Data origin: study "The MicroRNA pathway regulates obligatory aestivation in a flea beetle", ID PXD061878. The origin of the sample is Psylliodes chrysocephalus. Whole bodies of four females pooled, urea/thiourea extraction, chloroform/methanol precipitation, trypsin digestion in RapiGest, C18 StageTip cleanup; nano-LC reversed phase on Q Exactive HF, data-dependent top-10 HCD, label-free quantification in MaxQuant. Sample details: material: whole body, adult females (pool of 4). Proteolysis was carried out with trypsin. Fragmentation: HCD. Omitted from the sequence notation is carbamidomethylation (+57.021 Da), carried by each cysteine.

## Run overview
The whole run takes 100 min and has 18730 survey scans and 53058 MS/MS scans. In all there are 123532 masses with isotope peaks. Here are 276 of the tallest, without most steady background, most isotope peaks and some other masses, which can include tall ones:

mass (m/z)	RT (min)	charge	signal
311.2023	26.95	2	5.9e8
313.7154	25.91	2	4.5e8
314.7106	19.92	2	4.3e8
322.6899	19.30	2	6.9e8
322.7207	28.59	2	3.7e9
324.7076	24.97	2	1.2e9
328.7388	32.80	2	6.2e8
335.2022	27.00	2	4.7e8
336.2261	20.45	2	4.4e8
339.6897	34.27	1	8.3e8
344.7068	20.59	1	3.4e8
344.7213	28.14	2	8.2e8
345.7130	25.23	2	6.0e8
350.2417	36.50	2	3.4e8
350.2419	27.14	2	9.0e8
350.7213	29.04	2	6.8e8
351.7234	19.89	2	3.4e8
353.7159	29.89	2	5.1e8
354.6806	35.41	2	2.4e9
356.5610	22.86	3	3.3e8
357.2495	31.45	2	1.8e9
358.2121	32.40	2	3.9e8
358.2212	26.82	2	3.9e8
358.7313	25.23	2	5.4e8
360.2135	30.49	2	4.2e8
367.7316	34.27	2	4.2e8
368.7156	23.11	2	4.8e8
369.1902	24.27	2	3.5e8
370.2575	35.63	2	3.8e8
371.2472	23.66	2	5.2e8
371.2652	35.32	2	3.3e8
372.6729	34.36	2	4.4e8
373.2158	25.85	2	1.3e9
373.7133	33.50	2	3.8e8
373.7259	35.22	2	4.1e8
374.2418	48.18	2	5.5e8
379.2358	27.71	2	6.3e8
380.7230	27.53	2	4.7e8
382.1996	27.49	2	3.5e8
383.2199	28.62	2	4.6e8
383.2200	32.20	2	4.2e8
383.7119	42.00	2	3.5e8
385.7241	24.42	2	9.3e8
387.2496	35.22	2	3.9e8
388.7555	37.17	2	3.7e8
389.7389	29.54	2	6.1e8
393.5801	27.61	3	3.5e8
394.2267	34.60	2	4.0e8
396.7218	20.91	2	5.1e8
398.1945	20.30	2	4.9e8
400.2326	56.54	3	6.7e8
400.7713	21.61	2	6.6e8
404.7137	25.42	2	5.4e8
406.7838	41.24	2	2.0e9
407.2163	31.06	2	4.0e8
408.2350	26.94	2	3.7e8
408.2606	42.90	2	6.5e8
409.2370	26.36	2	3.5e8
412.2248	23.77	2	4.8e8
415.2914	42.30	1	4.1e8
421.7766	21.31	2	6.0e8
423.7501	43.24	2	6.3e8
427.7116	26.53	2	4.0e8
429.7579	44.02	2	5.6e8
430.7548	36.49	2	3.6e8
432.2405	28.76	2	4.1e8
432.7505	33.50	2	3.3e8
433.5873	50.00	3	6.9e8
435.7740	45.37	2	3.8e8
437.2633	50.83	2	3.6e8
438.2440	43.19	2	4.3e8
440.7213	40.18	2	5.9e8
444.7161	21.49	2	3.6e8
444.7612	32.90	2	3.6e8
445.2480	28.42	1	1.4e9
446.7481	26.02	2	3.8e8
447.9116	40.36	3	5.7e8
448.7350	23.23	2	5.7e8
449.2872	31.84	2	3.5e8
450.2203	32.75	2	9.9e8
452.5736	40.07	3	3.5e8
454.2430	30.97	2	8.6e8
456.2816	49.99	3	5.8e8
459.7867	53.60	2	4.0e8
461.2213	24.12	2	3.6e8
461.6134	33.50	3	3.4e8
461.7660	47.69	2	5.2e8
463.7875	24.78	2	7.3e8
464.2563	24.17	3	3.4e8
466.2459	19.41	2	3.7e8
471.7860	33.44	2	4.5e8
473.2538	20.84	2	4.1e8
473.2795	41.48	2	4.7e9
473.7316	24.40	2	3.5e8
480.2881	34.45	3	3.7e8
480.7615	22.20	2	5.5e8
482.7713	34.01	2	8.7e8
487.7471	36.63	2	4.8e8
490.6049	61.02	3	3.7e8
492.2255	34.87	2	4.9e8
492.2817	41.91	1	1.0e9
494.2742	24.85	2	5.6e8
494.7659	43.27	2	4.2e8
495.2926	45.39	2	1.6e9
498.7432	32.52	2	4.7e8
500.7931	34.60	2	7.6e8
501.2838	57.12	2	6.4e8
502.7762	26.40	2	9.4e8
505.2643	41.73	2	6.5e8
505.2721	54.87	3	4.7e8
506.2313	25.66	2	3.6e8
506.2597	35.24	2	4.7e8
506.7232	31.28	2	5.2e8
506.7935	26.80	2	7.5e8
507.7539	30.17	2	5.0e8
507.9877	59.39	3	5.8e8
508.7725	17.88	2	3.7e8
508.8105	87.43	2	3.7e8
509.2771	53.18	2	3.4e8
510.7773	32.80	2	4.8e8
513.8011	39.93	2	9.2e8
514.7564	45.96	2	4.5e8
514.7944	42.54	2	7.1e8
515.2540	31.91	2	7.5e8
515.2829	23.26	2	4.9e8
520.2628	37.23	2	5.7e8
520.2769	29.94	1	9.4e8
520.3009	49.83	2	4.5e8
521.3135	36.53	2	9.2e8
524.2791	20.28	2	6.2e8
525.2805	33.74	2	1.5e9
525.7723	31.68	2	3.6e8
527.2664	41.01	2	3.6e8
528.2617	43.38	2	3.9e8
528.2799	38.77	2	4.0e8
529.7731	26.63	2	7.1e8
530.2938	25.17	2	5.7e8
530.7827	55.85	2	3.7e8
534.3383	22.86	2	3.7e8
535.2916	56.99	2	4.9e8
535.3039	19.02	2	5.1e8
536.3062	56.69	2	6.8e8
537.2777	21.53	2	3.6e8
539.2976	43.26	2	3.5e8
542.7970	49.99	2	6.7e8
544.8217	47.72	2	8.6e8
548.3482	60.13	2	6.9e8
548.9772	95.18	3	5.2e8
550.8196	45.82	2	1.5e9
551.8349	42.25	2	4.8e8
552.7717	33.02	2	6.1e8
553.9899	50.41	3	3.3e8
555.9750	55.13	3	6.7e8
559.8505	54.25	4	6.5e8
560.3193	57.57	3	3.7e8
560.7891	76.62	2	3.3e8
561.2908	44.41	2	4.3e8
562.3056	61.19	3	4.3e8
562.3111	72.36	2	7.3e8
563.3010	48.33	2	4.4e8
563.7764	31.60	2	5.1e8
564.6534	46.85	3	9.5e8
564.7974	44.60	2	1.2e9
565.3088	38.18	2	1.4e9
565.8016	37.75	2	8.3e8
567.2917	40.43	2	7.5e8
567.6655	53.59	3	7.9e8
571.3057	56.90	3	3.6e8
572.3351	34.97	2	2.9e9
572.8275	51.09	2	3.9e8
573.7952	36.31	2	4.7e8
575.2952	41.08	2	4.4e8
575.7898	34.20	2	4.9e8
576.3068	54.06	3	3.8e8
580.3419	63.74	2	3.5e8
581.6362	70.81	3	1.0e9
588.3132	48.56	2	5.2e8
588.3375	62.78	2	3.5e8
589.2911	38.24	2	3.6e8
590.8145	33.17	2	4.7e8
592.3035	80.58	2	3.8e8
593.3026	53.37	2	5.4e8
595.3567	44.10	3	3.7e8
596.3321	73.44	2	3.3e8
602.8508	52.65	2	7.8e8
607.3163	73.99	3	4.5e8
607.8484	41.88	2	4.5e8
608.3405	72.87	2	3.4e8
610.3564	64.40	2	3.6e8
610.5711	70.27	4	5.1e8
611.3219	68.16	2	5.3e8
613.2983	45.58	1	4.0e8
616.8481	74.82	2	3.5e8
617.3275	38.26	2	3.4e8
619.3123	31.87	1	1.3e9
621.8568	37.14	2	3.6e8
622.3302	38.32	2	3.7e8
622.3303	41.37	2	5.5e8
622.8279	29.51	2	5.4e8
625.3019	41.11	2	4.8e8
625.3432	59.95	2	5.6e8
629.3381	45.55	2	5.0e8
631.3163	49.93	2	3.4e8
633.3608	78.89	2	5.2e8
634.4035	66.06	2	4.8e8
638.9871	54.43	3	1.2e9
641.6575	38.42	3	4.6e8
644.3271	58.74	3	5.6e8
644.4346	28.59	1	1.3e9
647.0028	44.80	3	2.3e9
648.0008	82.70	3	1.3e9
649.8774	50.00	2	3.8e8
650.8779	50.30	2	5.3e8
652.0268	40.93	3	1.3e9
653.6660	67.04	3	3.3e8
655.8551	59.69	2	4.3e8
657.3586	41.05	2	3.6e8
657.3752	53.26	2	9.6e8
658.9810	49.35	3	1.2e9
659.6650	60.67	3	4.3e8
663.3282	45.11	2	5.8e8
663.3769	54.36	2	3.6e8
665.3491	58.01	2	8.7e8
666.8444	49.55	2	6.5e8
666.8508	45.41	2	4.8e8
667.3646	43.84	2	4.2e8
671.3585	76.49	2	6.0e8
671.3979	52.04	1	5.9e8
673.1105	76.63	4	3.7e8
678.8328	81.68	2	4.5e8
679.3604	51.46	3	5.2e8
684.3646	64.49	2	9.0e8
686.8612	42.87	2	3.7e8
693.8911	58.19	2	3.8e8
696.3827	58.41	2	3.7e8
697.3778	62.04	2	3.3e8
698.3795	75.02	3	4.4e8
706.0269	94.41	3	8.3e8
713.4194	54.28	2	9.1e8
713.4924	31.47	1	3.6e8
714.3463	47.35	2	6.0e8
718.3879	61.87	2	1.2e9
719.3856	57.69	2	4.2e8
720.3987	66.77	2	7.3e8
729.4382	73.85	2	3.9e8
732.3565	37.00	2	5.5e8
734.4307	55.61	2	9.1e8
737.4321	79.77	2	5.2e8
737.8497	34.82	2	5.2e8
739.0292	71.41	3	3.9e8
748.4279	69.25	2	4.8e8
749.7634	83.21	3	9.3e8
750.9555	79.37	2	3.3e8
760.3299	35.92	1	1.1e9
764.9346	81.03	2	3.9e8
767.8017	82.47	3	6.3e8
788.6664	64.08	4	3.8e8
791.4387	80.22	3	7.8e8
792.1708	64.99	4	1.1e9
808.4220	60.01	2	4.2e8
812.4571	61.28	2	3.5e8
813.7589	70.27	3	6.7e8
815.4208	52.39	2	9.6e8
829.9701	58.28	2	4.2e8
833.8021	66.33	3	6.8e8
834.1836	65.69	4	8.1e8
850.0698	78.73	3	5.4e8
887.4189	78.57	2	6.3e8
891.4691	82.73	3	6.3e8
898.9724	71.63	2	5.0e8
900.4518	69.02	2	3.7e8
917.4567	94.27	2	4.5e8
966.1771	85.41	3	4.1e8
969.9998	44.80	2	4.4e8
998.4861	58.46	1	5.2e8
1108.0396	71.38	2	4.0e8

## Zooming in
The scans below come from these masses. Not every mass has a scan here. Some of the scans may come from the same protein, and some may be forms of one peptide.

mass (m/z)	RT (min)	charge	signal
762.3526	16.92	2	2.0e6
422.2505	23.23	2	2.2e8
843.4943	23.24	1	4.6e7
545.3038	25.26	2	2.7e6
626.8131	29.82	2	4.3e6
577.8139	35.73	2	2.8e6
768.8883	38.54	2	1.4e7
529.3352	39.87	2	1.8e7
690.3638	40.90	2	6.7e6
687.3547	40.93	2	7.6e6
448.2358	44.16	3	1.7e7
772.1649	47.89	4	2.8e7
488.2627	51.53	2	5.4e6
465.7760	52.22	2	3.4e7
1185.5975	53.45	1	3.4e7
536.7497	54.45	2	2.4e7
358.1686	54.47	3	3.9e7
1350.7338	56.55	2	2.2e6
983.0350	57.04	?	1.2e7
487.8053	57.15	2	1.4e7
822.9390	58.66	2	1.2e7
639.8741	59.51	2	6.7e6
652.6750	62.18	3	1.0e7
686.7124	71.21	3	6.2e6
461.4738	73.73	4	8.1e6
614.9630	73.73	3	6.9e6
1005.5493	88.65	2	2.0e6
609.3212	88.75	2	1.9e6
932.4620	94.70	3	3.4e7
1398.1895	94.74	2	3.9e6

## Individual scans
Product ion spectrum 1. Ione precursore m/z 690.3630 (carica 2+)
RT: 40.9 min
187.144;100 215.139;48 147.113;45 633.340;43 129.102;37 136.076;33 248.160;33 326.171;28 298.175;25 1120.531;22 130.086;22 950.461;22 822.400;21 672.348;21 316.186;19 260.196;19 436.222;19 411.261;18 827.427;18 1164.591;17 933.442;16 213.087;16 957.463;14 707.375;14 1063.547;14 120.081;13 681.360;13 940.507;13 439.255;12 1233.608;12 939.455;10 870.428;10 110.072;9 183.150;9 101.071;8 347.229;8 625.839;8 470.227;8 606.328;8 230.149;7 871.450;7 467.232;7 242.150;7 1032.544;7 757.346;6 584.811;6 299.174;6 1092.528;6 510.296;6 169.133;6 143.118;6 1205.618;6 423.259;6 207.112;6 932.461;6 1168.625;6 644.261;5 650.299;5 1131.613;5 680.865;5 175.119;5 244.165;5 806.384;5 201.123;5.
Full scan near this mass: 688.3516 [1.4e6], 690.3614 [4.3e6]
Fragment annotation: 187.144 (a2); 215.139 (b2); 147.113 (y1); 129.102 (y1-H2O); 248.160 (y2); 298.175 (b3-H2O); 130.086 (y1-NH3); 950.461 (y9); 822.400 (y8); 316.186 (b3); 436.222 (y4); 411.261 (b4-H2O); 1164.591 (y11); 933.442 (y9-NH3); 707.375 (y7); 1063.547 (y10); 101.071 (Q immonium); 606.328 (y6); 230.149 (y2-H2O); 242.150 (int. IQ); 680.865 (p-H2O++)
Best hit: TLTIQDTGIGMTK isolated at M+1, probability 0.90
From: Heat shock protein 75 kDa, mitochondrial (PSYICH_LOCUS14607, A0A9P0D3U9)

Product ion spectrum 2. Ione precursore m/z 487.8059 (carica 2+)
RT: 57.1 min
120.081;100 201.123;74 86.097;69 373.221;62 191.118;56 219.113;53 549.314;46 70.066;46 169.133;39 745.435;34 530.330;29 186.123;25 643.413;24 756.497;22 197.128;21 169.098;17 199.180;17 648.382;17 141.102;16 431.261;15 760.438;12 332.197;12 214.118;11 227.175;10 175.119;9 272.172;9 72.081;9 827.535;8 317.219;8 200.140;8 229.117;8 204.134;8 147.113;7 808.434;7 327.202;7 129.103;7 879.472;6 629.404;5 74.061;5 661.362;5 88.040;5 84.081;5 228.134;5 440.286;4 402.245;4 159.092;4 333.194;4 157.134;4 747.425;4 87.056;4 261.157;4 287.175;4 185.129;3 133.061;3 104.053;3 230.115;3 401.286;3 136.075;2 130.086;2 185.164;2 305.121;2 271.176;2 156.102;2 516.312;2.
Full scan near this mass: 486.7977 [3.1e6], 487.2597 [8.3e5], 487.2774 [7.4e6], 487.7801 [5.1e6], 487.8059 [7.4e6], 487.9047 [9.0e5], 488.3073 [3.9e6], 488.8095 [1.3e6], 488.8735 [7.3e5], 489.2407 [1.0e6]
Fragment annotation: 120.081 (F immonium); 86.097 (L/I immonium); 191.118 (a2); 219.113 (b2); 530.330 (y5); 186.123 (y2-H2O); 643.413 (y6); 756.497 (y7); 199.180 (int. LL-CO); 431.261 (y4); 332.197 (b3); 214.118 (int. VN); 227.175 (int. LL); 72.081 (V immonium); 827.535 (y8); 317.219 (y3); 200.140 (int. NL-CO); 204.134 (y2); 147.113 (y1); 327.202 (int. LVN); 129.103 (y1-H2O); 84.081 (K-NH3 immonium); 228.134 (int. NL); 440.286 (int. LLVN); 157.134 (int. AL-CO); 87.056 (N immonium); 185.129 (int. AL); 130.086 (y1-NH3)
Best hit: FALLVNLGK, probability 0.99
From: U5 small nuclear ribonucleoprotein 200 kDa helicase (PSYICH_LOCUS2937, A0A9P0CJ59)

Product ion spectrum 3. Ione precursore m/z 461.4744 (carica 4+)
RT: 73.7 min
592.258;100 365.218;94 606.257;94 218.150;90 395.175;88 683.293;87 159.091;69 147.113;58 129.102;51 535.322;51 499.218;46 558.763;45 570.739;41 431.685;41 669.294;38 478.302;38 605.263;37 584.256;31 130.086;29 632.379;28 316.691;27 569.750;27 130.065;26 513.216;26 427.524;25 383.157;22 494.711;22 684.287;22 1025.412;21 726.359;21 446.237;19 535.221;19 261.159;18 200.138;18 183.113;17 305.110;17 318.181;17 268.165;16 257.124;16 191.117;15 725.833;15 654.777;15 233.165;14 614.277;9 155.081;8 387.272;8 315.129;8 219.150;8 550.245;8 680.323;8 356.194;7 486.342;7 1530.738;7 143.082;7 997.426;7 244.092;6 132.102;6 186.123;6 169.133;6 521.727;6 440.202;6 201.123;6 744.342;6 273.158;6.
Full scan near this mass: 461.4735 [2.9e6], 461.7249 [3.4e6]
Fragment annotation: 365.218 (y3); 218.150 (y2); 159.091 (W immonium); 147.113 (y1); 129.102 (y1-H2O); 535.322 (y5); 478.302 (y4); 130.086 (y1-NH3); 632.379 (y6); 316.691 (y6++); 200.138 (y2-H2O); 183.113 (y3++); 318.181 (int. GLF); 268.165 (y5++); 257.124 (b3); 614.277 (y10-H2O++); 356.194 (b4); 143.082 (b2); 201.123 (y2-NH3); 744.342 (y12++)
Best hit: AANVEIEPYWPGLFAK with a calcium ion in place of two protons (+37.947 Da); the site is not settled, probability 0.90
From: Large ribosomal subunit protein P1 (PSYICH_LOCUS11176, A0A9P0D725)

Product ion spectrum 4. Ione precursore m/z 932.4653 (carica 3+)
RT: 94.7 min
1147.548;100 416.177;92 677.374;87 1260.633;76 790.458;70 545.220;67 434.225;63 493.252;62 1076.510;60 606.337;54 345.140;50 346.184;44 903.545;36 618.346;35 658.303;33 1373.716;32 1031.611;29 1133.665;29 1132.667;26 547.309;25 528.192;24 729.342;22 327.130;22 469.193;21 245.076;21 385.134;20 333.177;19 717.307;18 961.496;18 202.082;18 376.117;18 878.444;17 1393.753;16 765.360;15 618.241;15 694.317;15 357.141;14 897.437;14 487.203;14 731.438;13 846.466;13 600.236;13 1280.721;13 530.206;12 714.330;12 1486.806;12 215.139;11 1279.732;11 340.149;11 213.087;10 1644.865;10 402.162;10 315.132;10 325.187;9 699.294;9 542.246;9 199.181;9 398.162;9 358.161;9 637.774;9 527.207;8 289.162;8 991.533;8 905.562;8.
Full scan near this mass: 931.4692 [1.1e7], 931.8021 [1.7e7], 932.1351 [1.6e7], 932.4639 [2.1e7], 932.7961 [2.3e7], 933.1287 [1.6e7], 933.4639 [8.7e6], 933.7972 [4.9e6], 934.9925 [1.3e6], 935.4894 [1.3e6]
Fragment annotation: 1147.548 (y11); 416.177 (b4); 1260.633 (y12); 545.220 (b5); 434.225 (y4); 1076.510 (y10); 345.140 (b3); 618.346 (y6); 658.303 (b6); 1373.716 (y13); 547.309 (y5); 528.192 (b5-NH3); 729.342 (b7); 327.130 (b3-H2O); 333.177 (y3); 202.082 (int. SN); 1486.806 (y14); 215.139 (int. IT); 213.087 (b2-H2O); 1644.865 (y16); 402.162 (int. SNAE); 315.132 (int. NAE); 527.207 (b5-H2O)
Best hit: (+42.01)-TSNAELACVYSALILADDDIAITGEK, probability 0.90
From: Large ribosomal subunit protein P1 (PSYICH_LOCUS11176, A0A9P0D725)

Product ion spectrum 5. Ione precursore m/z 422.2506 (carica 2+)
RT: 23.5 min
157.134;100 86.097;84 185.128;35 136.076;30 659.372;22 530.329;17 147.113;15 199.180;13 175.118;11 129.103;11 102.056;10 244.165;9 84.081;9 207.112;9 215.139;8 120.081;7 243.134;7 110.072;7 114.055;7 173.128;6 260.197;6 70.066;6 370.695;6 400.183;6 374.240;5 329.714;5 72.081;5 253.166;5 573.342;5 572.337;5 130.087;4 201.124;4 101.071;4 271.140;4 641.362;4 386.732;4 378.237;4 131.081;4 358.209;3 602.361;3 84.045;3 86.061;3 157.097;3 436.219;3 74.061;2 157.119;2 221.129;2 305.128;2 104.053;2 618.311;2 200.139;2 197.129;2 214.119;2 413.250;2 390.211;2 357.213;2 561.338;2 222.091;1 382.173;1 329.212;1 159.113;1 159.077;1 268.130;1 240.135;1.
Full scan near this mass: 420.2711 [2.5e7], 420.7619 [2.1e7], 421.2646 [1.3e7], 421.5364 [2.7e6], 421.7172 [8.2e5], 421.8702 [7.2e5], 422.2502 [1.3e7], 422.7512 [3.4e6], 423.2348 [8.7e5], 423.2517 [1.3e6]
Fragment annotation: 157.134 (a2); 86.097 (L/I immonium); 185.128 (b2); 659.372 (y6); 530.329 (y5); 147.113 (y1); 129.103 (y1-H2O); 102.056 (E immonium); 84.081 (K-NH3 immonium); 215.139 (int. LE-CO); 243.134 (int. LE); 260.197 (y2); 400.183 (int. EGVN); 374.240 (y3); 72.081 (V immonium); 130.087 (y1-NH3); 271.140 (int. GVN); 641.362 (y6-H2O); 386.732 (y7++); 84.045 (E-H2O immonium); 157.097 (int. GV); 214.119 (int. VN); 413.250 (p-H2O++); 357.213 (y3-NH3)
Best hit: ALEGVNIK, probability 0.90
From: Large ribosomal subunit protein P1 (PSYICH_LOCUS11176, A0A9P0D725)

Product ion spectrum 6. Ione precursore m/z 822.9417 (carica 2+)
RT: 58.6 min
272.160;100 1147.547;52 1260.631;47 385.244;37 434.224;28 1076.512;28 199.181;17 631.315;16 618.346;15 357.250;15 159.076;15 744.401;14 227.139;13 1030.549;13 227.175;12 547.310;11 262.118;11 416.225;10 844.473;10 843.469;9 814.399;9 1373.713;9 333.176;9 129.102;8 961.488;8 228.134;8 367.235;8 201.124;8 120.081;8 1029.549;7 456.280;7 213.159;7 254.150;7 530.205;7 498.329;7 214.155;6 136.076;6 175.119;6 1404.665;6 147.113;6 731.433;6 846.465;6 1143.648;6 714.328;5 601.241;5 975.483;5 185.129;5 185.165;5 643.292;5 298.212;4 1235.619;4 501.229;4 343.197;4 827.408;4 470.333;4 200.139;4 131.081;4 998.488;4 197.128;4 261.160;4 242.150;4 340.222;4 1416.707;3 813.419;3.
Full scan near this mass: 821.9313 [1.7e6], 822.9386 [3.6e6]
Against scan 4, this peptide measures about 1150.51 Da lighter. Recurring here: that scan's y3, y4, y5, y6, y10, y11, y12 and y13.
Fragment annotation: 272.160 (b3); 1147.547 (y11); 1260.631 (y12); 385.244 (b4); 434.224 (y4); 1076.512 (y10); 199.181 (int. LI-CO); 618.346 (y6); 357.250 (a4); 159.076 (b2); 227.175 (int. LI); 547.310 (y5); 1373.713 (y13); 333.176 (y3); 129.102 (y1-H2O); 961.488 (y9); 367.235 (b4-H2O); 254.150 (b3-H2O); 498.329 (b5); 147.113 (y1); 731.433 (y7); 185.129 (int. AL); 298.212 (int. ALI); 343.197 (int. AITG); 470.333 (a5); 131.081 (a2)
Best hit: SALILADDDIAITGEK, probability 0.99
From: Large ribosomal subunit protein P1 (PSYICH_LOCUS11176, A0A9P0D725)

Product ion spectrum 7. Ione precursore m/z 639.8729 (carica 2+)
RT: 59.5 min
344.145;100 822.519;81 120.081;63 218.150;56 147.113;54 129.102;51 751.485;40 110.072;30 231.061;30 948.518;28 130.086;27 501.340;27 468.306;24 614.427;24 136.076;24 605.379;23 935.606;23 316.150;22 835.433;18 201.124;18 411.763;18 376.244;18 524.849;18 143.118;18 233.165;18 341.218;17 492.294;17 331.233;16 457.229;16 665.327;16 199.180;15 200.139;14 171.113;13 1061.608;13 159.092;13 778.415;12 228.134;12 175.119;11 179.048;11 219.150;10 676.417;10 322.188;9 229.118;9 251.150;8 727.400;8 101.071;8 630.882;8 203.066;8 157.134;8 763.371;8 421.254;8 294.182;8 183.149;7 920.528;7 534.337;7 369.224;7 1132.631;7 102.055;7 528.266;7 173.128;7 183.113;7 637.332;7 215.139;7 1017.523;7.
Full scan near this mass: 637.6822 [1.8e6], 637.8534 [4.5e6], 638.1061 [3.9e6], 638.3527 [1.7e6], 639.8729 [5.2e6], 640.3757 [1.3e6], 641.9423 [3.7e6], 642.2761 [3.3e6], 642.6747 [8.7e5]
Fragment annotation: 344.145 (b3); 822.519 (y8); 218.150 (y2); 147.113 (y1); 129.102 (y1-H2O); 751.485 (y7); 110.072 (H immonium); 231.061 (b2); 948.518 (b9); 130.086 (y1-NH3); 501.340 (y5); 468.306 (y9++); 614.427 (y6); 935.606 (y9); 316.150 (a3); 835.433 (b8); 201.124 (y2-NH3); 411.763 (y8++); 376.244 (y7++); 524.849 (y10++); 143.118 (int. LG-CO); 331.233 (y3); 457.229 (b4); 665.327 (b6); 200.139 (y2-H2O); 171.113 (int. LG); 1061.608 (b10); 778.415 (b7); 322.188 (int. IAH); 229.118 (int. DL); 251.150 (int. HL); 203.066 (a2); 421.254 (int. HLGI); 1132.631 (b11); 528.266 (b5); 637.332 (a6)
Best hit: DDLIAHLGIIAK, probability 0.99
From: Heat shock protein 75 kDa, mitochondrial (PSYICH_LOCUS14607, A0A9P0D3U9)

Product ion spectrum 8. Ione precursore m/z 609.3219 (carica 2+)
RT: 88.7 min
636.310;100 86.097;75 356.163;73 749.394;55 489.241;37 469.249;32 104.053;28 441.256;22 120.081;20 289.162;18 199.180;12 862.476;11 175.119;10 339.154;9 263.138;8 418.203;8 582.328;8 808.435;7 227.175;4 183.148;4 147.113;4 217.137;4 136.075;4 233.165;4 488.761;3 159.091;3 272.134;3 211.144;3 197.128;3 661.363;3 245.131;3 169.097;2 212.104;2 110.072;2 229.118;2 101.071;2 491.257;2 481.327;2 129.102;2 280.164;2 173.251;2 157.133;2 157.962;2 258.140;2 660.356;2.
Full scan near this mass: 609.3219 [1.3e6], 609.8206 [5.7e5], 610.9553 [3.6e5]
Fragment annotation: 636.310 (y5); 86.097 (L/I immonium); 356.163 (b3); 749.394 (y6); 489.241 (y4); 469.249 (b4); 104.053 (M immonium); 441.256 (a4); 120.081 (F immonium); 289.162 (y2); 199.180 (int. LL-CO); 862.476 (y7); 175.119 (y1); 418.203 (y3); 582.328 (b5); 227.175 (int. LL); 217.137 (int. LM-CO); 272.134 (y2-NH3); 197.128 (a2); 245.131 (int. LM); 101.071 (Q immonium)
Best hit: (-17.03)-QLMLLFAENR, probability 0.99
From: RNA (guanine-9-)-methyltransferase domain-containing protein 1 (PSYICH_LOCUS15059, A0A9P0D6G0)

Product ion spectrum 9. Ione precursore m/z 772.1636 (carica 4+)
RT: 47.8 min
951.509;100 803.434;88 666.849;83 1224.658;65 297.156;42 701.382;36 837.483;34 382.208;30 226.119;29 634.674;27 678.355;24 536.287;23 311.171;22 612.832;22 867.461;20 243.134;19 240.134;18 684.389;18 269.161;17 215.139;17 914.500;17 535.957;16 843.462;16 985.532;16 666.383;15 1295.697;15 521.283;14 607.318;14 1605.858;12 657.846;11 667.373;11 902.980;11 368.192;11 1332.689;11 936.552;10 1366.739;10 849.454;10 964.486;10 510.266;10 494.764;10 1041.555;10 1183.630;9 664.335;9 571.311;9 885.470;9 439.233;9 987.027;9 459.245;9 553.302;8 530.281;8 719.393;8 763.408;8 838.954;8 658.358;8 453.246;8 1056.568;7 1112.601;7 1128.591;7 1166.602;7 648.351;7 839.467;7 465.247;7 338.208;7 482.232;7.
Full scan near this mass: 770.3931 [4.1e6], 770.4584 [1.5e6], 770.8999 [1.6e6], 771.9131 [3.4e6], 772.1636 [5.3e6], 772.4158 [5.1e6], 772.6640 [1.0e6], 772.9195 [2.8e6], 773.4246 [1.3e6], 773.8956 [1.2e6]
Fragment annotation: 951.509 (y22++); 803.434 (y18++); 1224.658 (y13); 297.156 (int. GAAP); 701.382 (y6); 382.208 (int. PAAAA); 226.119 (int. PAG); 634.674 (y22+++); 536.287 (y18+++ iso1); 311.171 (int. AAPA); 612.832 (y13++); 867.461 (y20++); 243.134 (b2); 240.134 (int. AAP); 684.389 (b6); 215.139 (a2); 914.500 (y9); 535.957 (y18+++); 843.462 (y8); 985.532 (y10); 666.383 (b6-H2O); 1295.697 (y14); 1605.858 (y18); 667.373 (b6-NH3); 902.980 (y21++); 1366.739 (y15); 1041.555 (b11); 1183.630 (b13); 571.311 (b5); 885.470 (b9); 987.027 (y23++); 553.302 (b5-H2O); 719.393 (y16++); 838.954 (y19++); 658.358 (y23+++); 453.246 (int. PAAAAA); 1056.568 (y11); 1112.601 (b12); 1166.602 (b13-NH3); 648.351 (y14++); 465.247 (int. PAGAPA); 338.208 (b3-H2O)
Best hit: ELITNIGSGVGAAPAGAPAAAAPAAAAAAPAKEEK isolated at M+1, probability 0.99
From: Large ribosomal subunit protein P1 (PSYICH_LOCUS11176, A0A9P0D725)

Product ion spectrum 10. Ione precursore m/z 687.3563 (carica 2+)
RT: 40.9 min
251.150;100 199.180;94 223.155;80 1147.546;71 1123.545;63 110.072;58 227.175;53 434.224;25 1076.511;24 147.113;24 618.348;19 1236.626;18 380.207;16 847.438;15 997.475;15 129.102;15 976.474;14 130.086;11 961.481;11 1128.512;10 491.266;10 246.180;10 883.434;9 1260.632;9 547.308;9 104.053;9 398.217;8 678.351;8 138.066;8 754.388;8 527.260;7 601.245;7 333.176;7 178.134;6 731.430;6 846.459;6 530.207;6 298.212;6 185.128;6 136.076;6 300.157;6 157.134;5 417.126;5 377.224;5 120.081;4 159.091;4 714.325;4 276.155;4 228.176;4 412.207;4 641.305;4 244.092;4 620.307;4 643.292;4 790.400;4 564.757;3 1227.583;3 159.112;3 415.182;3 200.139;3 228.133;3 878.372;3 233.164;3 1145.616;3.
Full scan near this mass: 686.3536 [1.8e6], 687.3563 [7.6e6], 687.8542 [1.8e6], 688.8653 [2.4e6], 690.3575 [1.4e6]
Compared with scan 6, the neutral mass is about 271.17 Da lighter. Recurring here: scan 6's y4, y5, y6, y7, y9, y10, y11 and y12.
Fragment annotation: 199.180 (a2); 1147.546 (y11); 227.175 (b2); 434.224 (y4); 1076.511 (y10); 147.113 (y1); 618.348 (y6); 129.102 (y1-H2O); 130.086 (y1-NH3); 961.481 (y9); 1260.632 (y12); 547.308 (y5); 678.351 (p-H2O++); 333.176 (y3); 731.430 (y7); 846.459 (y8); 298.212 (b3); 300.157 (int. LAD); 417.126 (int. ADDD); 276.155 (y2); 228.176 (b2 iso1); 643.292 (b6); 415.182 (int. LADD)
Best hit: ILADDDIAITGEK, probability 0.90
From: Large ribosomal subunit protein P1 (PSYICH_LOCUS11176, A0A9P0D725)

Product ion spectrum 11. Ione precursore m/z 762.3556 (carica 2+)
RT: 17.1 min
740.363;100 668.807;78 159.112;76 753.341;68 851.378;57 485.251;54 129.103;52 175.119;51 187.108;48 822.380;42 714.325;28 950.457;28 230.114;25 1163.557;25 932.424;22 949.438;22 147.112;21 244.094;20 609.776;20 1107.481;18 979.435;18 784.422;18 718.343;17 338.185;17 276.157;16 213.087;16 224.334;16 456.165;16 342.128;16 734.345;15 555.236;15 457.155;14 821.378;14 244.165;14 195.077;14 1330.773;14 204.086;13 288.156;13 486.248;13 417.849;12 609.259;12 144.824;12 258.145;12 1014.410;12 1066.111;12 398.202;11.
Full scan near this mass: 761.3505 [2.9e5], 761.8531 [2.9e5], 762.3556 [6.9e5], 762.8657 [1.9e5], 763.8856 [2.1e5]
Fragment annotation: 668.807 (y10++); 159.112 (a2); 753.341 (p-NH3++); 851.378 (y6); 485.251 (y3); 175.119 (y1); 187.108 (b2); 714.325 (y5); 230.114 (int. TQ); 609.776 (y9-NH3++); 1107.481 (y8); 979.435 (y7); 718.343 (y11++); 338.185 (y2); 288.156 (b3); 398.202 (b4-H2O)
Best hit: SVTQQQHNDFYR isolated at M+1, probability 0.99
From: Heat shock protein 75 kDa, mitochondrial (PSYICH_LOCUS14607, A0A9P0D3U9)

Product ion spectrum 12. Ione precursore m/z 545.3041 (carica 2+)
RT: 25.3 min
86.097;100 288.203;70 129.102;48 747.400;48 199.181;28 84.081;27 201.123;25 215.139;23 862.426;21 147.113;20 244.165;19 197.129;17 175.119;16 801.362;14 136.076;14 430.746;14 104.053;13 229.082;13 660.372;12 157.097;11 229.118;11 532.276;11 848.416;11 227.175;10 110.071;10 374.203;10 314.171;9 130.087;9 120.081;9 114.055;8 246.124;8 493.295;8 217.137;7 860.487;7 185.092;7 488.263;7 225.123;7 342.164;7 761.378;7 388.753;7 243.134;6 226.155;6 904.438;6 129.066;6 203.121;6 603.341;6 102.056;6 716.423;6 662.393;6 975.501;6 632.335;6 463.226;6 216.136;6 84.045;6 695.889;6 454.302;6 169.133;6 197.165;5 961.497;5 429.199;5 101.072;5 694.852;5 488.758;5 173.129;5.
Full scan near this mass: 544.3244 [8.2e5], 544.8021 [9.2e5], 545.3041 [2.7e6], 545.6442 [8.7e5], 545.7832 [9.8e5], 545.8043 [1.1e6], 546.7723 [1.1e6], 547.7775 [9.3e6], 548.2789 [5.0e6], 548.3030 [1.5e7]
Fragment annotation: 86.097 (L/I immonium); 288.203 (y2); 199.181 (a2); 862.426 (y7); 175.119 (y1); 227.175 (b2); 488.263 (y8++); 761.378 (y6); 102.056 (E immonium); 975.501 (y8); 632.335 (y5); 84.045 (E-H2O immonium)
Best hit: LLTEENTLR isolated at M+1, probability 0.90
From: RNA (guanine-9-)-methyltransferase domain-containing protein 1 (PSYICH_LOCUS15059, A0A9P0D6G0)

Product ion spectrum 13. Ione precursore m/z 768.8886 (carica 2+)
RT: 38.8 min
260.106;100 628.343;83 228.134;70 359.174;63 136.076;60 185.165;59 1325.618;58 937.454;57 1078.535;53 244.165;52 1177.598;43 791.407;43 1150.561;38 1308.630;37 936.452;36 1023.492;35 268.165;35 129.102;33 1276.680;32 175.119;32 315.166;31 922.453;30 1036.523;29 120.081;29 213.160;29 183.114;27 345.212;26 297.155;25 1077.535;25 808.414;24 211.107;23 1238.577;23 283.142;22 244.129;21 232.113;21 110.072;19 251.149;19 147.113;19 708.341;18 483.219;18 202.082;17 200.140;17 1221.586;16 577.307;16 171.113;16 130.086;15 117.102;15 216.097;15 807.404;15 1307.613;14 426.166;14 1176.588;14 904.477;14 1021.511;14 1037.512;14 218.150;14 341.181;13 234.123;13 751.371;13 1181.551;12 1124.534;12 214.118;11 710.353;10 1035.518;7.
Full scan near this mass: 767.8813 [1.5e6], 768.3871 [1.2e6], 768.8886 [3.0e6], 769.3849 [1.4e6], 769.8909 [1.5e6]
Fragment annotation: 228.134 (b2); 937.454 (y8 iso1); 244.165 (y2); 936.452 (y8); 129.102 (y1-H2O); 315.166 (b3); 1036.523 (y9 iso1); 345.212 (y3); 297.155 (b3-H2O); 808.414 (y7 iso1); 211.107 (b2-NH3); 147.113 (y1); 708.341 (y6); 483.219 (b5-NH3); 200.140 (a2); 577.307 (y5); 130.086 (y1-NH3); 807.404 (y7); 710.353 (b7-H2O); 1035.518 (y9)
Best hit: LNSANVEVMTMTPK isolated at M+2, probability 0.75; LNSAN(+0.98)VEVMTMTPK isolated at M+1, probability 0.25
The extra dalton could be deamidation or an isotope peak.
From: Proteasome subunit alpha type (PSYICH_LOCUS7983, A0A9P0G9H0)

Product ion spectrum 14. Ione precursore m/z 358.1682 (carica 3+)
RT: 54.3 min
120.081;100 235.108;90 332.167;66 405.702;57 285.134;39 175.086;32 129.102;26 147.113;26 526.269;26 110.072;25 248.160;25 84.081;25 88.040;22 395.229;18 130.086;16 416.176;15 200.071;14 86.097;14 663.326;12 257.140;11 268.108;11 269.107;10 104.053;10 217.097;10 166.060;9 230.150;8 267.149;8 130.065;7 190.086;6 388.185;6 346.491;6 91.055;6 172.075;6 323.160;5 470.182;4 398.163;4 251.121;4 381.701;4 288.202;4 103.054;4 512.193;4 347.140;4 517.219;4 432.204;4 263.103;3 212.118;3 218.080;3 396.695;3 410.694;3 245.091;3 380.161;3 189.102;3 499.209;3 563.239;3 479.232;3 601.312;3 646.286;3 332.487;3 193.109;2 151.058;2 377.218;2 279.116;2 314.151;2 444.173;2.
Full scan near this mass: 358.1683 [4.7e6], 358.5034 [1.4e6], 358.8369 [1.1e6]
Fragment annotation: 120.081 (F immonium); 235.108 (a2); 332.167 (y5++); 405.702 (y6++); 285.134 (int. FH); 129.102 (y1-H2O); 147.113 (y1); 526.269 (y4); 110.072 (H immonium); 248.160 (y2); 84.081 (K-NH3 immonium); 88.040 (a1); 395.229 (y3); 130.086 (y1-NH3); 416.176 (int. FHM); 663.326 (y5); 257.140 (int. FH-CO); 269.107 (int. HM); 104.053 (M immonium); 230.150 (y2-H2O); 323.160 (y5-H2O++); 251.121 (int. MF-CO); 517.219 (int. HMFT); 432.204 (int. FFH); 263.103 (b2); 396.695 (y6-H2O++); 245.091 (b2-H2O); 380.161 (int. MFT); 563.239 (int. FFHM); 479.232 (y7++); 377.218 (y3-H2O); 279.116 (int. MF)
Best hit: DFFHMFTK, probability 0.99
From: Proteasome subunit alpha type (PSYICH_LOCUS7983, A0A9P0G9H0)

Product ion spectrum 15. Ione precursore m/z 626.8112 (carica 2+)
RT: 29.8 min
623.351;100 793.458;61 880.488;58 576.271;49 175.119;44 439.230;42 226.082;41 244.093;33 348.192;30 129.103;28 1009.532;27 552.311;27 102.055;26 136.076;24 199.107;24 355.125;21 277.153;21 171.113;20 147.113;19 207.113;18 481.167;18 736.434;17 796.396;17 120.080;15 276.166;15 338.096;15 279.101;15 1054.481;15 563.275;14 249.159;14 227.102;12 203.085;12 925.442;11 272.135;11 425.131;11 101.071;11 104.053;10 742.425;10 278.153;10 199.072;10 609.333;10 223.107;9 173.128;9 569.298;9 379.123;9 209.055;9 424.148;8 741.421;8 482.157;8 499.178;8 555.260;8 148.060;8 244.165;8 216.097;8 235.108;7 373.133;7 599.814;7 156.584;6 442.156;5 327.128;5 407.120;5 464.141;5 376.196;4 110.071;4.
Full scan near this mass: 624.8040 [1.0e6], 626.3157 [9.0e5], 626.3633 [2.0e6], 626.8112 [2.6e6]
Fragment annotation: 623.351 (y5); 793.458 (y7); 880.488 (y8); 175.119 (y1); 439.230 (y3); 226.082 (b2-H2O); 244.093 (b2); 348.192 (int. ALY); 1009.532 (y9); 552.311 (y4); 102.055 (a1); 136.076 (Y immonium); 355.125 (b3-H2O); 277.153 (int. LY); 171.113 (int. GI); 736.434 (y6); 276.166 (y2); 249.159 (int. LY-CO); 499.178 (b5-H2O); 216.097 (a2); 373.133 (b3); 442.156 (b4-H2O)
Best hit: ENESGIALYTR, probability 0.99
From: Heat shock protein 75 kDa, mitochondrial (PSYICH_LOCUS14607, A0A9P0D3U9)

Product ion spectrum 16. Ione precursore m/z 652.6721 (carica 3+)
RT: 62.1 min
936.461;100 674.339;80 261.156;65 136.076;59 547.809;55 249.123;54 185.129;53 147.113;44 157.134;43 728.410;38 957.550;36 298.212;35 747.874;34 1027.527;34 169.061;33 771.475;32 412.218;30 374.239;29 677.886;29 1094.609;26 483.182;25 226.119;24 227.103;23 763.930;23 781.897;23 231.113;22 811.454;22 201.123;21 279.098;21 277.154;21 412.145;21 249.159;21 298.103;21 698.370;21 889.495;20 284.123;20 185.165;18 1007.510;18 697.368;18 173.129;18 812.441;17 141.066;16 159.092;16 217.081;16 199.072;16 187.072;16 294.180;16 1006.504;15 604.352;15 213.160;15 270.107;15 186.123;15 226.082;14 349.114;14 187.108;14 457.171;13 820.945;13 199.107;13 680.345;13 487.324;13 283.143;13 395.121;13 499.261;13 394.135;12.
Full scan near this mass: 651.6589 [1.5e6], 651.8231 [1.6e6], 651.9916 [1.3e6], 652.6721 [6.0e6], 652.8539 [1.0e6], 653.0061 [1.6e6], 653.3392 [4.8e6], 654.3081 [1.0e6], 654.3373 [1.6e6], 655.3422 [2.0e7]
Fragment annotation: 936.461 (y8); 674.339 (y12++); 136.076 (Y immonium); 185.129 (b2); 157.134 (a2); 298.212 (b3); 747.874 (y13++); 412.218 (int. PEGK); 284.123 (int. PEG)
Best hit: ALLYFPEGKPGLFEMSR isolated at M+1, probability 0.60
From: Heat shock protein 75 kDa, mitochondrial (PSYICH_LOCUS14607, A0A9P0D3U9), if the peptide is right

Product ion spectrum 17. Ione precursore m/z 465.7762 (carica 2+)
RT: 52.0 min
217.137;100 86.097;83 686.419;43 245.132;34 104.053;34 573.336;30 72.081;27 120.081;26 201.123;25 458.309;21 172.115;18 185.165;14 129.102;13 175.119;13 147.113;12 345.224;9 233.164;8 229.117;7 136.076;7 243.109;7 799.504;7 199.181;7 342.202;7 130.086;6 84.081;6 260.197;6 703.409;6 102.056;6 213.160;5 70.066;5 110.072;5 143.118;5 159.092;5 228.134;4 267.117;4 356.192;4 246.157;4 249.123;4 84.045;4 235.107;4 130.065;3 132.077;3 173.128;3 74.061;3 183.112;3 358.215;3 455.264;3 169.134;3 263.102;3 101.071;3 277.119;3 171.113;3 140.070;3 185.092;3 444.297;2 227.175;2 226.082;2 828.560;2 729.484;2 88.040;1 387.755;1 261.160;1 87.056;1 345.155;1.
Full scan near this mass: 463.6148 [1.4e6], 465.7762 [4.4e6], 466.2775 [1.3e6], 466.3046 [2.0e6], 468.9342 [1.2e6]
Fragment annotation: 217.137 (a2); 86.097 (L/I immonium); 686.419 (y6); 245.132 (b2); 104.053 (M immonium); 573.336 (y5); 72.081 (V immonium); 201.123 (int. LD-CO); 458.309 (y4); 185.165 (int. IV-CO); 175.119 (y1); 345.224 (y3); 229.117 (int. LD); 799.504 (y7); 199.181 (int. LL-CO); 342.202 (int. LLD); 213.160 (int. IV); 143.118 (int. VA-CO); 246.157 (y2); 358.215 (b3); 171.113 (int. VA); 227.175 (int. LL); 88.040 (D immonium)
Best hit: MLLDIVAR, probability 0.99
From: Heat shock protein 75 kDa, mitochondrial (PSYICH_LOCUS14607, A0A9P0D3U9)

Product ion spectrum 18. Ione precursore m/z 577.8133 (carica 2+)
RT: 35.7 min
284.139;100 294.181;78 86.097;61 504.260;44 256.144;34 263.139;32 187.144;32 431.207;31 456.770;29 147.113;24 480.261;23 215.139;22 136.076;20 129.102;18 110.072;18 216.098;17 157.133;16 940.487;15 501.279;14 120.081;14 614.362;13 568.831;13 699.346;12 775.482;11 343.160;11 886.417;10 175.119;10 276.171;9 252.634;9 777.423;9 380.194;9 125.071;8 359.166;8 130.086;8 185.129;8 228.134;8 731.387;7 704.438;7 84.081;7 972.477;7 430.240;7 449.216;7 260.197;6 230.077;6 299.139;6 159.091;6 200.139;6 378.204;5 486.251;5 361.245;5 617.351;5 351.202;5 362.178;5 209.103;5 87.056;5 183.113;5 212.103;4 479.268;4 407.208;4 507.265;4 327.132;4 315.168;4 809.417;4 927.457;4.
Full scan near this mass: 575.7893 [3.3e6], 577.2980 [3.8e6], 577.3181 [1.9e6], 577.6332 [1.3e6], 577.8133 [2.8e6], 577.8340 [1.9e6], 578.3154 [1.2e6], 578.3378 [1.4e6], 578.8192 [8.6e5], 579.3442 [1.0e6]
Fragment annotation: 86.097 (L/I immonium); 187.144 (a2); 215.139 (b2); 136.076 (Y immonium); 940.487 (y8); 501.279 (y5); 614.362 (y6); 175.119 (y1); 777.423 (y7); 430.240 (y4); 378.204 (b3)
Best hit: TIYYLAAPSR, probability 0.95
From: Heat shock protein 75 kDa, mitochondrial (PSYICH_LOCUS14607, A0A9P0D3U9)

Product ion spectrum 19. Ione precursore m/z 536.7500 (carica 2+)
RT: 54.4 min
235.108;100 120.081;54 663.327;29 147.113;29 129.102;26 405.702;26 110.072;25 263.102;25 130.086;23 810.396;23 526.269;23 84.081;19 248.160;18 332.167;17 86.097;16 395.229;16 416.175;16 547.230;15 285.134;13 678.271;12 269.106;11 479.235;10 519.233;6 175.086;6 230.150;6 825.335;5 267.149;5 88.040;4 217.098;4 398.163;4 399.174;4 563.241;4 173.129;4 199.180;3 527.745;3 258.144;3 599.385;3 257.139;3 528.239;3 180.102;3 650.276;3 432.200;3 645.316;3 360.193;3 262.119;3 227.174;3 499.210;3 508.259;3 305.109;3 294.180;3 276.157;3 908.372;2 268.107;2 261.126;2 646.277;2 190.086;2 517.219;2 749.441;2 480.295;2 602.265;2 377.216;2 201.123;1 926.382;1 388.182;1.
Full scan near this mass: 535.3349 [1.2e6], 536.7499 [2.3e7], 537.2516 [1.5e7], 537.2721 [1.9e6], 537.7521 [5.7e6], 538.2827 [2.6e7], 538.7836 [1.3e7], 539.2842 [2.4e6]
Same neutral mass as scan 14, in a different charge state and at about the same time. Recurring here: that scan's y1, y2, y3, y4, y5, y5++, y6++ and y7++.
Fragment annotation: 235.108 (a2); 120.081 (F immonium); 663.327 (y5); 147.113 (y1); 129.102 (y1-H2O); 405.702 (y6++); 110.072 (H immonium); 263.102 (b2); 130.086 (y1-NH3); 810.396 (y6); 526.269 (y4); 84.081 (K-NH3 immonium); 248.160 (y2); 332.167 (y5++); 395.229 (y3); 416.175 (int. FHM); 547.230 (b4); 285.134 (int. FH); 678.271 (b5); 269.106 (int. HM); 479.235 (y7++); 519.233 (a4); 230.150 (y2-H2O); 825.335 (b6); 88.040 (a1); 563.241 (int. FFHM); 527.745 (p-H2O++); 257.139 (int. FH-CO); 528.239 (p-NH3++); 650.276 (a5); 432.200 (int. FFH); 645.316 (y5-H2O); 508.259 (y4-H2O); 908.372 (b7-H2O); 517.219 (int. HMFT); 377.216 (y3-H2O); 926.382 (b7)
Best hit: DFFHMFTK, probability 0.99
From: Proteasome subunit alpha type (PSYICH_LOCUS7983, A0A9P0G9H0)

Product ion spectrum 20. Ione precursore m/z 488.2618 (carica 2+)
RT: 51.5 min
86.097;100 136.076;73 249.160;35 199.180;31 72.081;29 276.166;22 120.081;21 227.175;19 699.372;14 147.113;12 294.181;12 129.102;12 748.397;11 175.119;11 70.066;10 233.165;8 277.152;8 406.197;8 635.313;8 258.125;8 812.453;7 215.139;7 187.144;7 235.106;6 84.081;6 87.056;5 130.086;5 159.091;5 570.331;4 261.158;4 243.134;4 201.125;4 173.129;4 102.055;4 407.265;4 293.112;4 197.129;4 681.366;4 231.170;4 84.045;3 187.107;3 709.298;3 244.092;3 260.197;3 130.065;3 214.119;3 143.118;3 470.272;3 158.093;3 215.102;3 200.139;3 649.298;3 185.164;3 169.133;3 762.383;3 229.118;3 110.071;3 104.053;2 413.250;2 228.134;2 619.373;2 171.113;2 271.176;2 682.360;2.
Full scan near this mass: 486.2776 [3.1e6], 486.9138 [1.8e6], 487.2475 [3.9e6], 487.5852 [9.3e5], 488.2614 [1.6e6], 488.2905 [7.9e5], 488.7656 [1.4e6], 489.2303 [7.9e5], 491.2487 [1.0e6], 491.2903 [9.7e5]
Fragment annotation: 86.097 (L/I immonium); 136.076 (Y immonium); 249.160 (a2); 120.081 (F immonium); 699.372 (y5); 147.113 (y1); 294.181 (y2); 129.102 (y1-H2O); 233.165 (int. LF-CO); 277.152 (b2); 406.197 (b3); 812.453 (y6); 215.139 (int. LE-CO); 84.081 (K-NH3 immonium); 130.086 (y1-NH3); 570.331 (y4); 261.158 (int. LF); 243.134 (int. LE); 102.055 (E immonium); 407.265 (y3); 293.112 (int. EY); 681.366 (y5-H2O); 84.045 (E-H2O immonium)
Best hit: YLEYLFK, probability 0.99
From: RNA (guanine-9-)-methyltransferase domain-containing protein 1 (PSYICH_LOCUS15059, A0A9P0D6G0)

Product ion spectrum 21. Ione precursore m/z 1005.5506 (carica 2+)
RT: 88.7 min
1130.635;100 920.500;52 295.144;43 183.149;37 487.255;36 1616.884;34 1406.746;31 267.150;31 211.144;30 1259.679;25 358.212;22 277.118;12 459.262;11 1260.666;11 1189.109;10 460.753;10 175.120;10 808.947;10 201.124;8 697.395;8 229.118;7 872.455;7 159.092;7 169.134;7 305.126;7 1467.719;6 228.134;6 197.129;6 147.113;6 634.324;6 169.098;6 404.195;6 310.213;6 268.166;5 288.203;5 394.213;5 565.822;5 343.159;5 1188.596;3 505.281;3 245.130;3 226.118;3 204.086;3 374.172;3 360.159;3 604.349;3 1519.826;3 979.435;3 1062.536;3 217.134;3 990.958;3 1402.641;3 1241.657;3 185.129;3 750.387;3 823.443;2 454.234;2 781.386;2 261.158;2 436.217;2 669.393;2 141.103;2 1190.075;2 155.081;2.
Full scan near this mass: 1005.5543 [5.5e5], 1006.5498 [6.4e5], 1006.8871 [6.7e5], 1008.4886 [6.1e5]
Fragment annotation: 1130.635 (y9); 920.500 (y7); 295.144 (b2); 183.149 (int. PI-CO); 487.255 (int. PIFE); 1616.884 (y13); 1406.746 (y11); 267.150 (a2); 211.144 (int. PI); 1259.679 (y10); 358.212 (int. PIF); 277.118 (int. FE); 175.120 (y1); 808.947 (y13++); 697.395 (int. PIFEPL); 169.134 (int. VP-CO); 197.129 (int. VP); 310.213 (int. VPI); 288.203 (y2); 394.213 (b3); 565.822 (y9++); 226.118 (int. PQ); 374.172 (int. FEP); 604.349 (b5); 1519.826 (y12); 1241.657 (y10-H2O); 823.443 (y6); 261.158 (int. IF)
Best hit: FFVPIFEPLPPQYFLR, probability 0.99
From: U5 small nuclear ribonucleoprotein 200 kDa helicase (PSYICH_LOCUS2937, A0A9P0CJ59)

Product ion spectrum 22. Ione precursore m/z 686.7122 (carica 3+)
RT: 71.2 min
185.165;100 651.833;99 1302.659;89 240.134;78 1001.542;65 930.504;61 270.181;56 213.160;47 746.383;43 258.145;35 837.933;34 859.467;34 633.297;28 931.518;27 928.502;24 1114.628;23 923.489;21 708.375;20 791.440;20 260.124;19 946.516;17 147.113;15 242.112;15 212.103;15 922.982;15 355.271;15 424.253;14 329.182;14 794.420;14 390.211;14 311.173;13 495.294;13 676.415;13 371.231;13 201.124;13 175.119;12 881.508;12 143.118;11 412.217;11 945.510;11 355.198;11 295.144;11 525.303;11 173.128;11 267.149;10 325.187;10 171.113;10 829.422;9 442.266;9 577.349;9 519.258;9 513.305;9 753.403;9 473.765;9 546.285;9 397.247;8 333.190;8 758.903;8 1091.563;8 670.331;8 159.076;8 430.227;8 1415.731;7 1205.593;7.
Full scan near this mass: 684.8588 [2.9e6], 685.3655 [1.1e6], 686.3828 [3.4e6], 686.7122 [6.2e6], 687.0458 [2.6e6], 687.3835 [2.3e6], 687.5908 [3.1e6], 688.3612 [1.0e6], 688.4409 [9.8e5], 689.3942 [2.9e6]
Fragment annotation: 185.165 (a2); 651.833 (y11++); 1302.659 (y11); 240.134 (int. GLS-H2O); 270.181 (b3); 213.160 (b2); 258.145 (int. GLS); 837.933 (y15++); 928.502 (y8); 923.489 (y17++ iso1); 708.375 (y12++); 791.440 (y7); 260.124 (int. SAT); 242.112 (int. SAT-H2O); 212.103 (int. PN); 922.982 (y17++); 329.182 (int. GLSA); 794.420 (y14++); 676.415 (y6); 201.124 (int. LS); 175.119 (y1); 143.118 (int. GL-CO); 173.128 (int. LS-CO); 325.187 (int. LPN); 171.113 (int. GL); 829.422 (y15-NH3++); 577.349 (y5); 546.285 (y9++); 758.903 (y13++); 1091.563 (y9); 159.076 (int. SA); 1415.731 (y12)
Best hit: LVGLSATLPNYHDVAAFLR isolated at M+1, probability 0.99
From: U5 small nuclear ribonucleoprotein 200 kDa helicase (PSYICH_LOCUS2937, A0A9P0CJ59)

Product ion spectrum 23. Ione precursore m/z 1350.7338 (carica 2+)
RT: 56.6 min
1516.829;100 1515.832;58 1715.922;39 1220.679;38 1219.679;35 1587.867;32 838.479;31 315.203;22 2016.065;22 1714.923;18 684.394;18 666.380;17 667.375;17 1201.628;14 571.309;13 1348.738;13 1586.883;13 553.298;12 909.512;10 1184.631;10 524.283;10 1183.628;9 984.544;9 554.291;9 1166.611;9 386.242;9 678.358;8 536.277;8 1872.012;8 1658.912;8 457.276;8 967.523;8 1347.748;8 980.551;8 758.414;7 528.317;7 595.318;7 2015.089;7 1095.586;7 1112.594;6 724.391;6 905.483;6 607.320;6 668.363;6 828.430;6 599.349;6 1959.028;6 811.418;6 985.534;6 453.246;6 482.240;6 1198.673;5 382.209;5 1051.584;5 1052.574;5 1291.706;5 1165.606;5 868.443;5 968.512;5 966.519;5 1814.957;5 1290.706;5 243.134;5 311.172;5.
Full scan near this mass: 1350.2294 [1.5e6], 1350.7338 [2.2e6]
Fragment annotation: 1516.829 (y19 iso1); 1515.832 (y19); 1715.922 (y22 iso1); 1220.679 (y15 iso1); 1219.679 (y15); 838.479 (y10); 315.203 (y3); 1714.923 (y22); 684.394 (b6); 666.380 (b6-H2O); 667.375 (b6-NH3); 571.309 (b5); 1586.883 (y20); 553.298 (b5-H2O); 909.512 (y11); 1184.631 (b13 iso1); 1183.628 (b13); 984.544 (b10); 554.291 (b5-NH3); 1166.611 (b13-NH3); 386.242 (y4); 457.276 (y5); 967.523 (b10-NH3); 1347.748 (y17); 980.551 (y12); 758.414 (y19++); 528.317 (y6); 2015.089 (y26); 1095.586 (b12-NH3); 1112.594 (b12); 724.391 (b7-NH3); 828.430 (b8); 599.349 (y7); 811.418 (b8-NH3); 453.246 (int. PAAAAA); 382.209 (int. PAAAA); 1051.584 (y13); 1291.706 (y16 iso1); 1165.606 (b13-H2O); 868.443 (b9-NH3); 966.519 (b10-H2O); 1290.706 (y16); 243.134 (b2); 311.172 (int. AAPA)
Best hit: ELITNIGSGVGAAPAGAPAAAAPAAAAAAPAK isolated at M+2, probability 0.99
From: Large ribosomal subunit protein P1 (PSYICH_LOCUS11176, A0A9P0D725)

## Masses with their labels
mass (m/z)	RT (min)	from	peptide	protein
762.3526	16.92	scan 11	SVTQQQHNDFYR isolated at M+1	Heat shock protein 75 kDa, mitochondrial (A0A9P0D3U9)
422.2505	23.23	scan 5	ALEGVNIK	Large ribosomal subunit protein P1 (A0A9P0D725)
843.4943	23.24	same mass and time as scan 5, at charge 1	ALEGVNIK	Large ribosomal subunit protein P1 (A0A9P0D725)
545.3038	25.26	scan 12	LLTEENTLR isolated at M+1	RNA (guanine-9-)-methyltransferase domain-containing protein 1 (A0A9P0D6G0)
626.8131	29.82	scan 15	ENESGIALYTR	Heat shock protein 75 kDa, mitochondrial (A0A9P0D3U9)
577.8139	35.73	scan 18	TIYYLAAPSR	Heat shock protein 75 kDa, mitochondrial (A0A9P0D3U9)
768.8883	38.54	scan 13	LNSANVEVMTMTPK isolated at M+2 (uncertain)	Proteasome subunit alpha type (A0A9P0G9H0)
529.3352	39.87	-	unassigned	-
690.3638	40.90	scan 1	TLTIQDTGIGMTK isolated at M+1	Heat shock protein 75 kDa, mitochondrial (A0A9P0D3U9)
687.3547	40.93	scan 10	ILADDDIAITGEK	Large ribosomal subunit protein P1 (A0A9P0D725)
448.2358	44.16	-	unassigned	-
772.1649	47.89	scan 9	ELITNIGSGVGAAPAGAPAAAAPAAAAAAPAKEEK isolated at M+1	Large ribosomal subunit protein P1 (A0A9P0D725)
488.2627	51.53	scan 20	YLEYLFK	RNA (guanine-9-)-methyltransferase domain-containing protein 1 (A0A9P0D6G0)
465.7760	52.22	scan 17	MLLDIVAR	Heat shock protein 75 kDa, mitochondrial (A0A9P0D3U9)
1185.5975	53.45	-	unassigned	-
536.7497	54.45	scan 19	DFFHMFTK	Proteasome subunit alpha type (A0A9P0G9H0)
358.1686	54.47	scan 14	DFFHMFTK	Proteasome subunit alpha type (A0A9P0G9H0)
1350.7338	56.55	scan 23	ELITNIGSGVGAAPAGAPAAAAPAAAAAAPAK isolated at M+2	Large ribosomal subunit protein P1 (A0A9P0D725)
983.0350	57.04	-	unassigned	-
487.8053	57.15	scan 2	FALLVNLGK	U5 small nuclear ribonucleoprotein 200 kDa helicase (A0A9P0CJ59)
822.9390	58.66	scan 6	SALILADDDIAITGEK	Large ribosomal subunit protein P1 (A0A9P0D725)
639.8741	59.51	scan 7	DDLIAHLGIIAK	Heat shock protein 75 kDa, mitochondrial (A0A9P0D3U9)
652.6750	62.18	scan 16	ALLYFPEGKPGLFEMSR isolated at M+1 (uncertain)	Heat shock protein 75 kDa, mitochondrial (A0A9P0D3U9), if the peptide is right
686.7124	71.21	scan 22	LVGLSATLPNYHDVAAFLR isolated at M+1	U5 small nuclear ribonucleoprotein 200 kDa helicase (A0A9P0CJ59)
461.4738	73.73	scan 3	AANVEIEPYWPGLFAK and a calcium ion in place of two protons (+37.947 Da), position not fixed by the fragments	Large ribosomal subunit protein P1 (A0A9P0D725)
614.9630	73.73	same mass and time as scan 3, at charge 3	AANVEIEPYWPGLFAK, carrying a calcium ion in place of two protons (+37.947 Da) at an undetermined site	Large ribosomal subunit protein P1 (A0A9P0D725)
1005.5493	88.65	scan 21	FFVPIFEPLPPQYFLR	U5 small nuclear ribonucleoprotein 200 kDa helicase (A0A9P0CJ59)
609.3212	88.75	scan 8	(-17.03)-QLMLLFAENR	RNA (guanine-9-)-methyltransferase domain-containing protein 1 (A0A9P0D6G0)
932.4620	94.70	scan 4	(+42.01)-TSNAELACVYSALILADDDIAITGEK	Large ribosomal subunit protein P1 (A0A9P0D725)
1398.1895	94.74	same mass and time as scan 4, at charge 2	(+42.01)-TSNAELACVYSALILADDDIAITGEK	Large ribosomal subunit protein P1 (A0A9P0D725)

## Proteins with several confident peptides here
- Scans 1, 7, 11, 15, 17 and 18: 6 peptides of Heat shock protein 75 kDa, mitochondrial (PSYICH_LOCUS14607, A0A9P0D3U9). These scans cover residues 79-86, 143-167, 295-306, 348-358 and 485-494 of its 690 residues. Scan 16 may belong here too.
- Scans 2, 21 and 22: 3 peptides of U5 small nuclear ribonucleoprotein 200 kDa helicase (PSYICH_LOCUS2937, A0A9P0CJ59). These scans cover residues 169-177, 643-661 and 1249-1264 of its 2137 residues.
- Scans 3, 4, 5, 6, 9, 10 and 23: 7 peptides of Large ribosomal subunit protein P1 (PSYICH_LOCUS11176, A0A9P0D725). These scans cover residues 2-27 and 34-92 of its 111 residues.
- Scans 8, 12 and 20: 3 peptides of RNA (guanine-9-)-methyltransferase domain-containing protein 1 (PSYICH_LOCUS15059, A0A9P0D6G0). These scans cover residues 117-123, 223-232 and 380-388 of its 446 residues.
- Scans 13, 14 and 19: 2 peptides of Proteasome subunit alpha type (PSYICH_LOCUS7983, A0A9P0G9H0). These scans cover residues 210-231 of its 264 residues.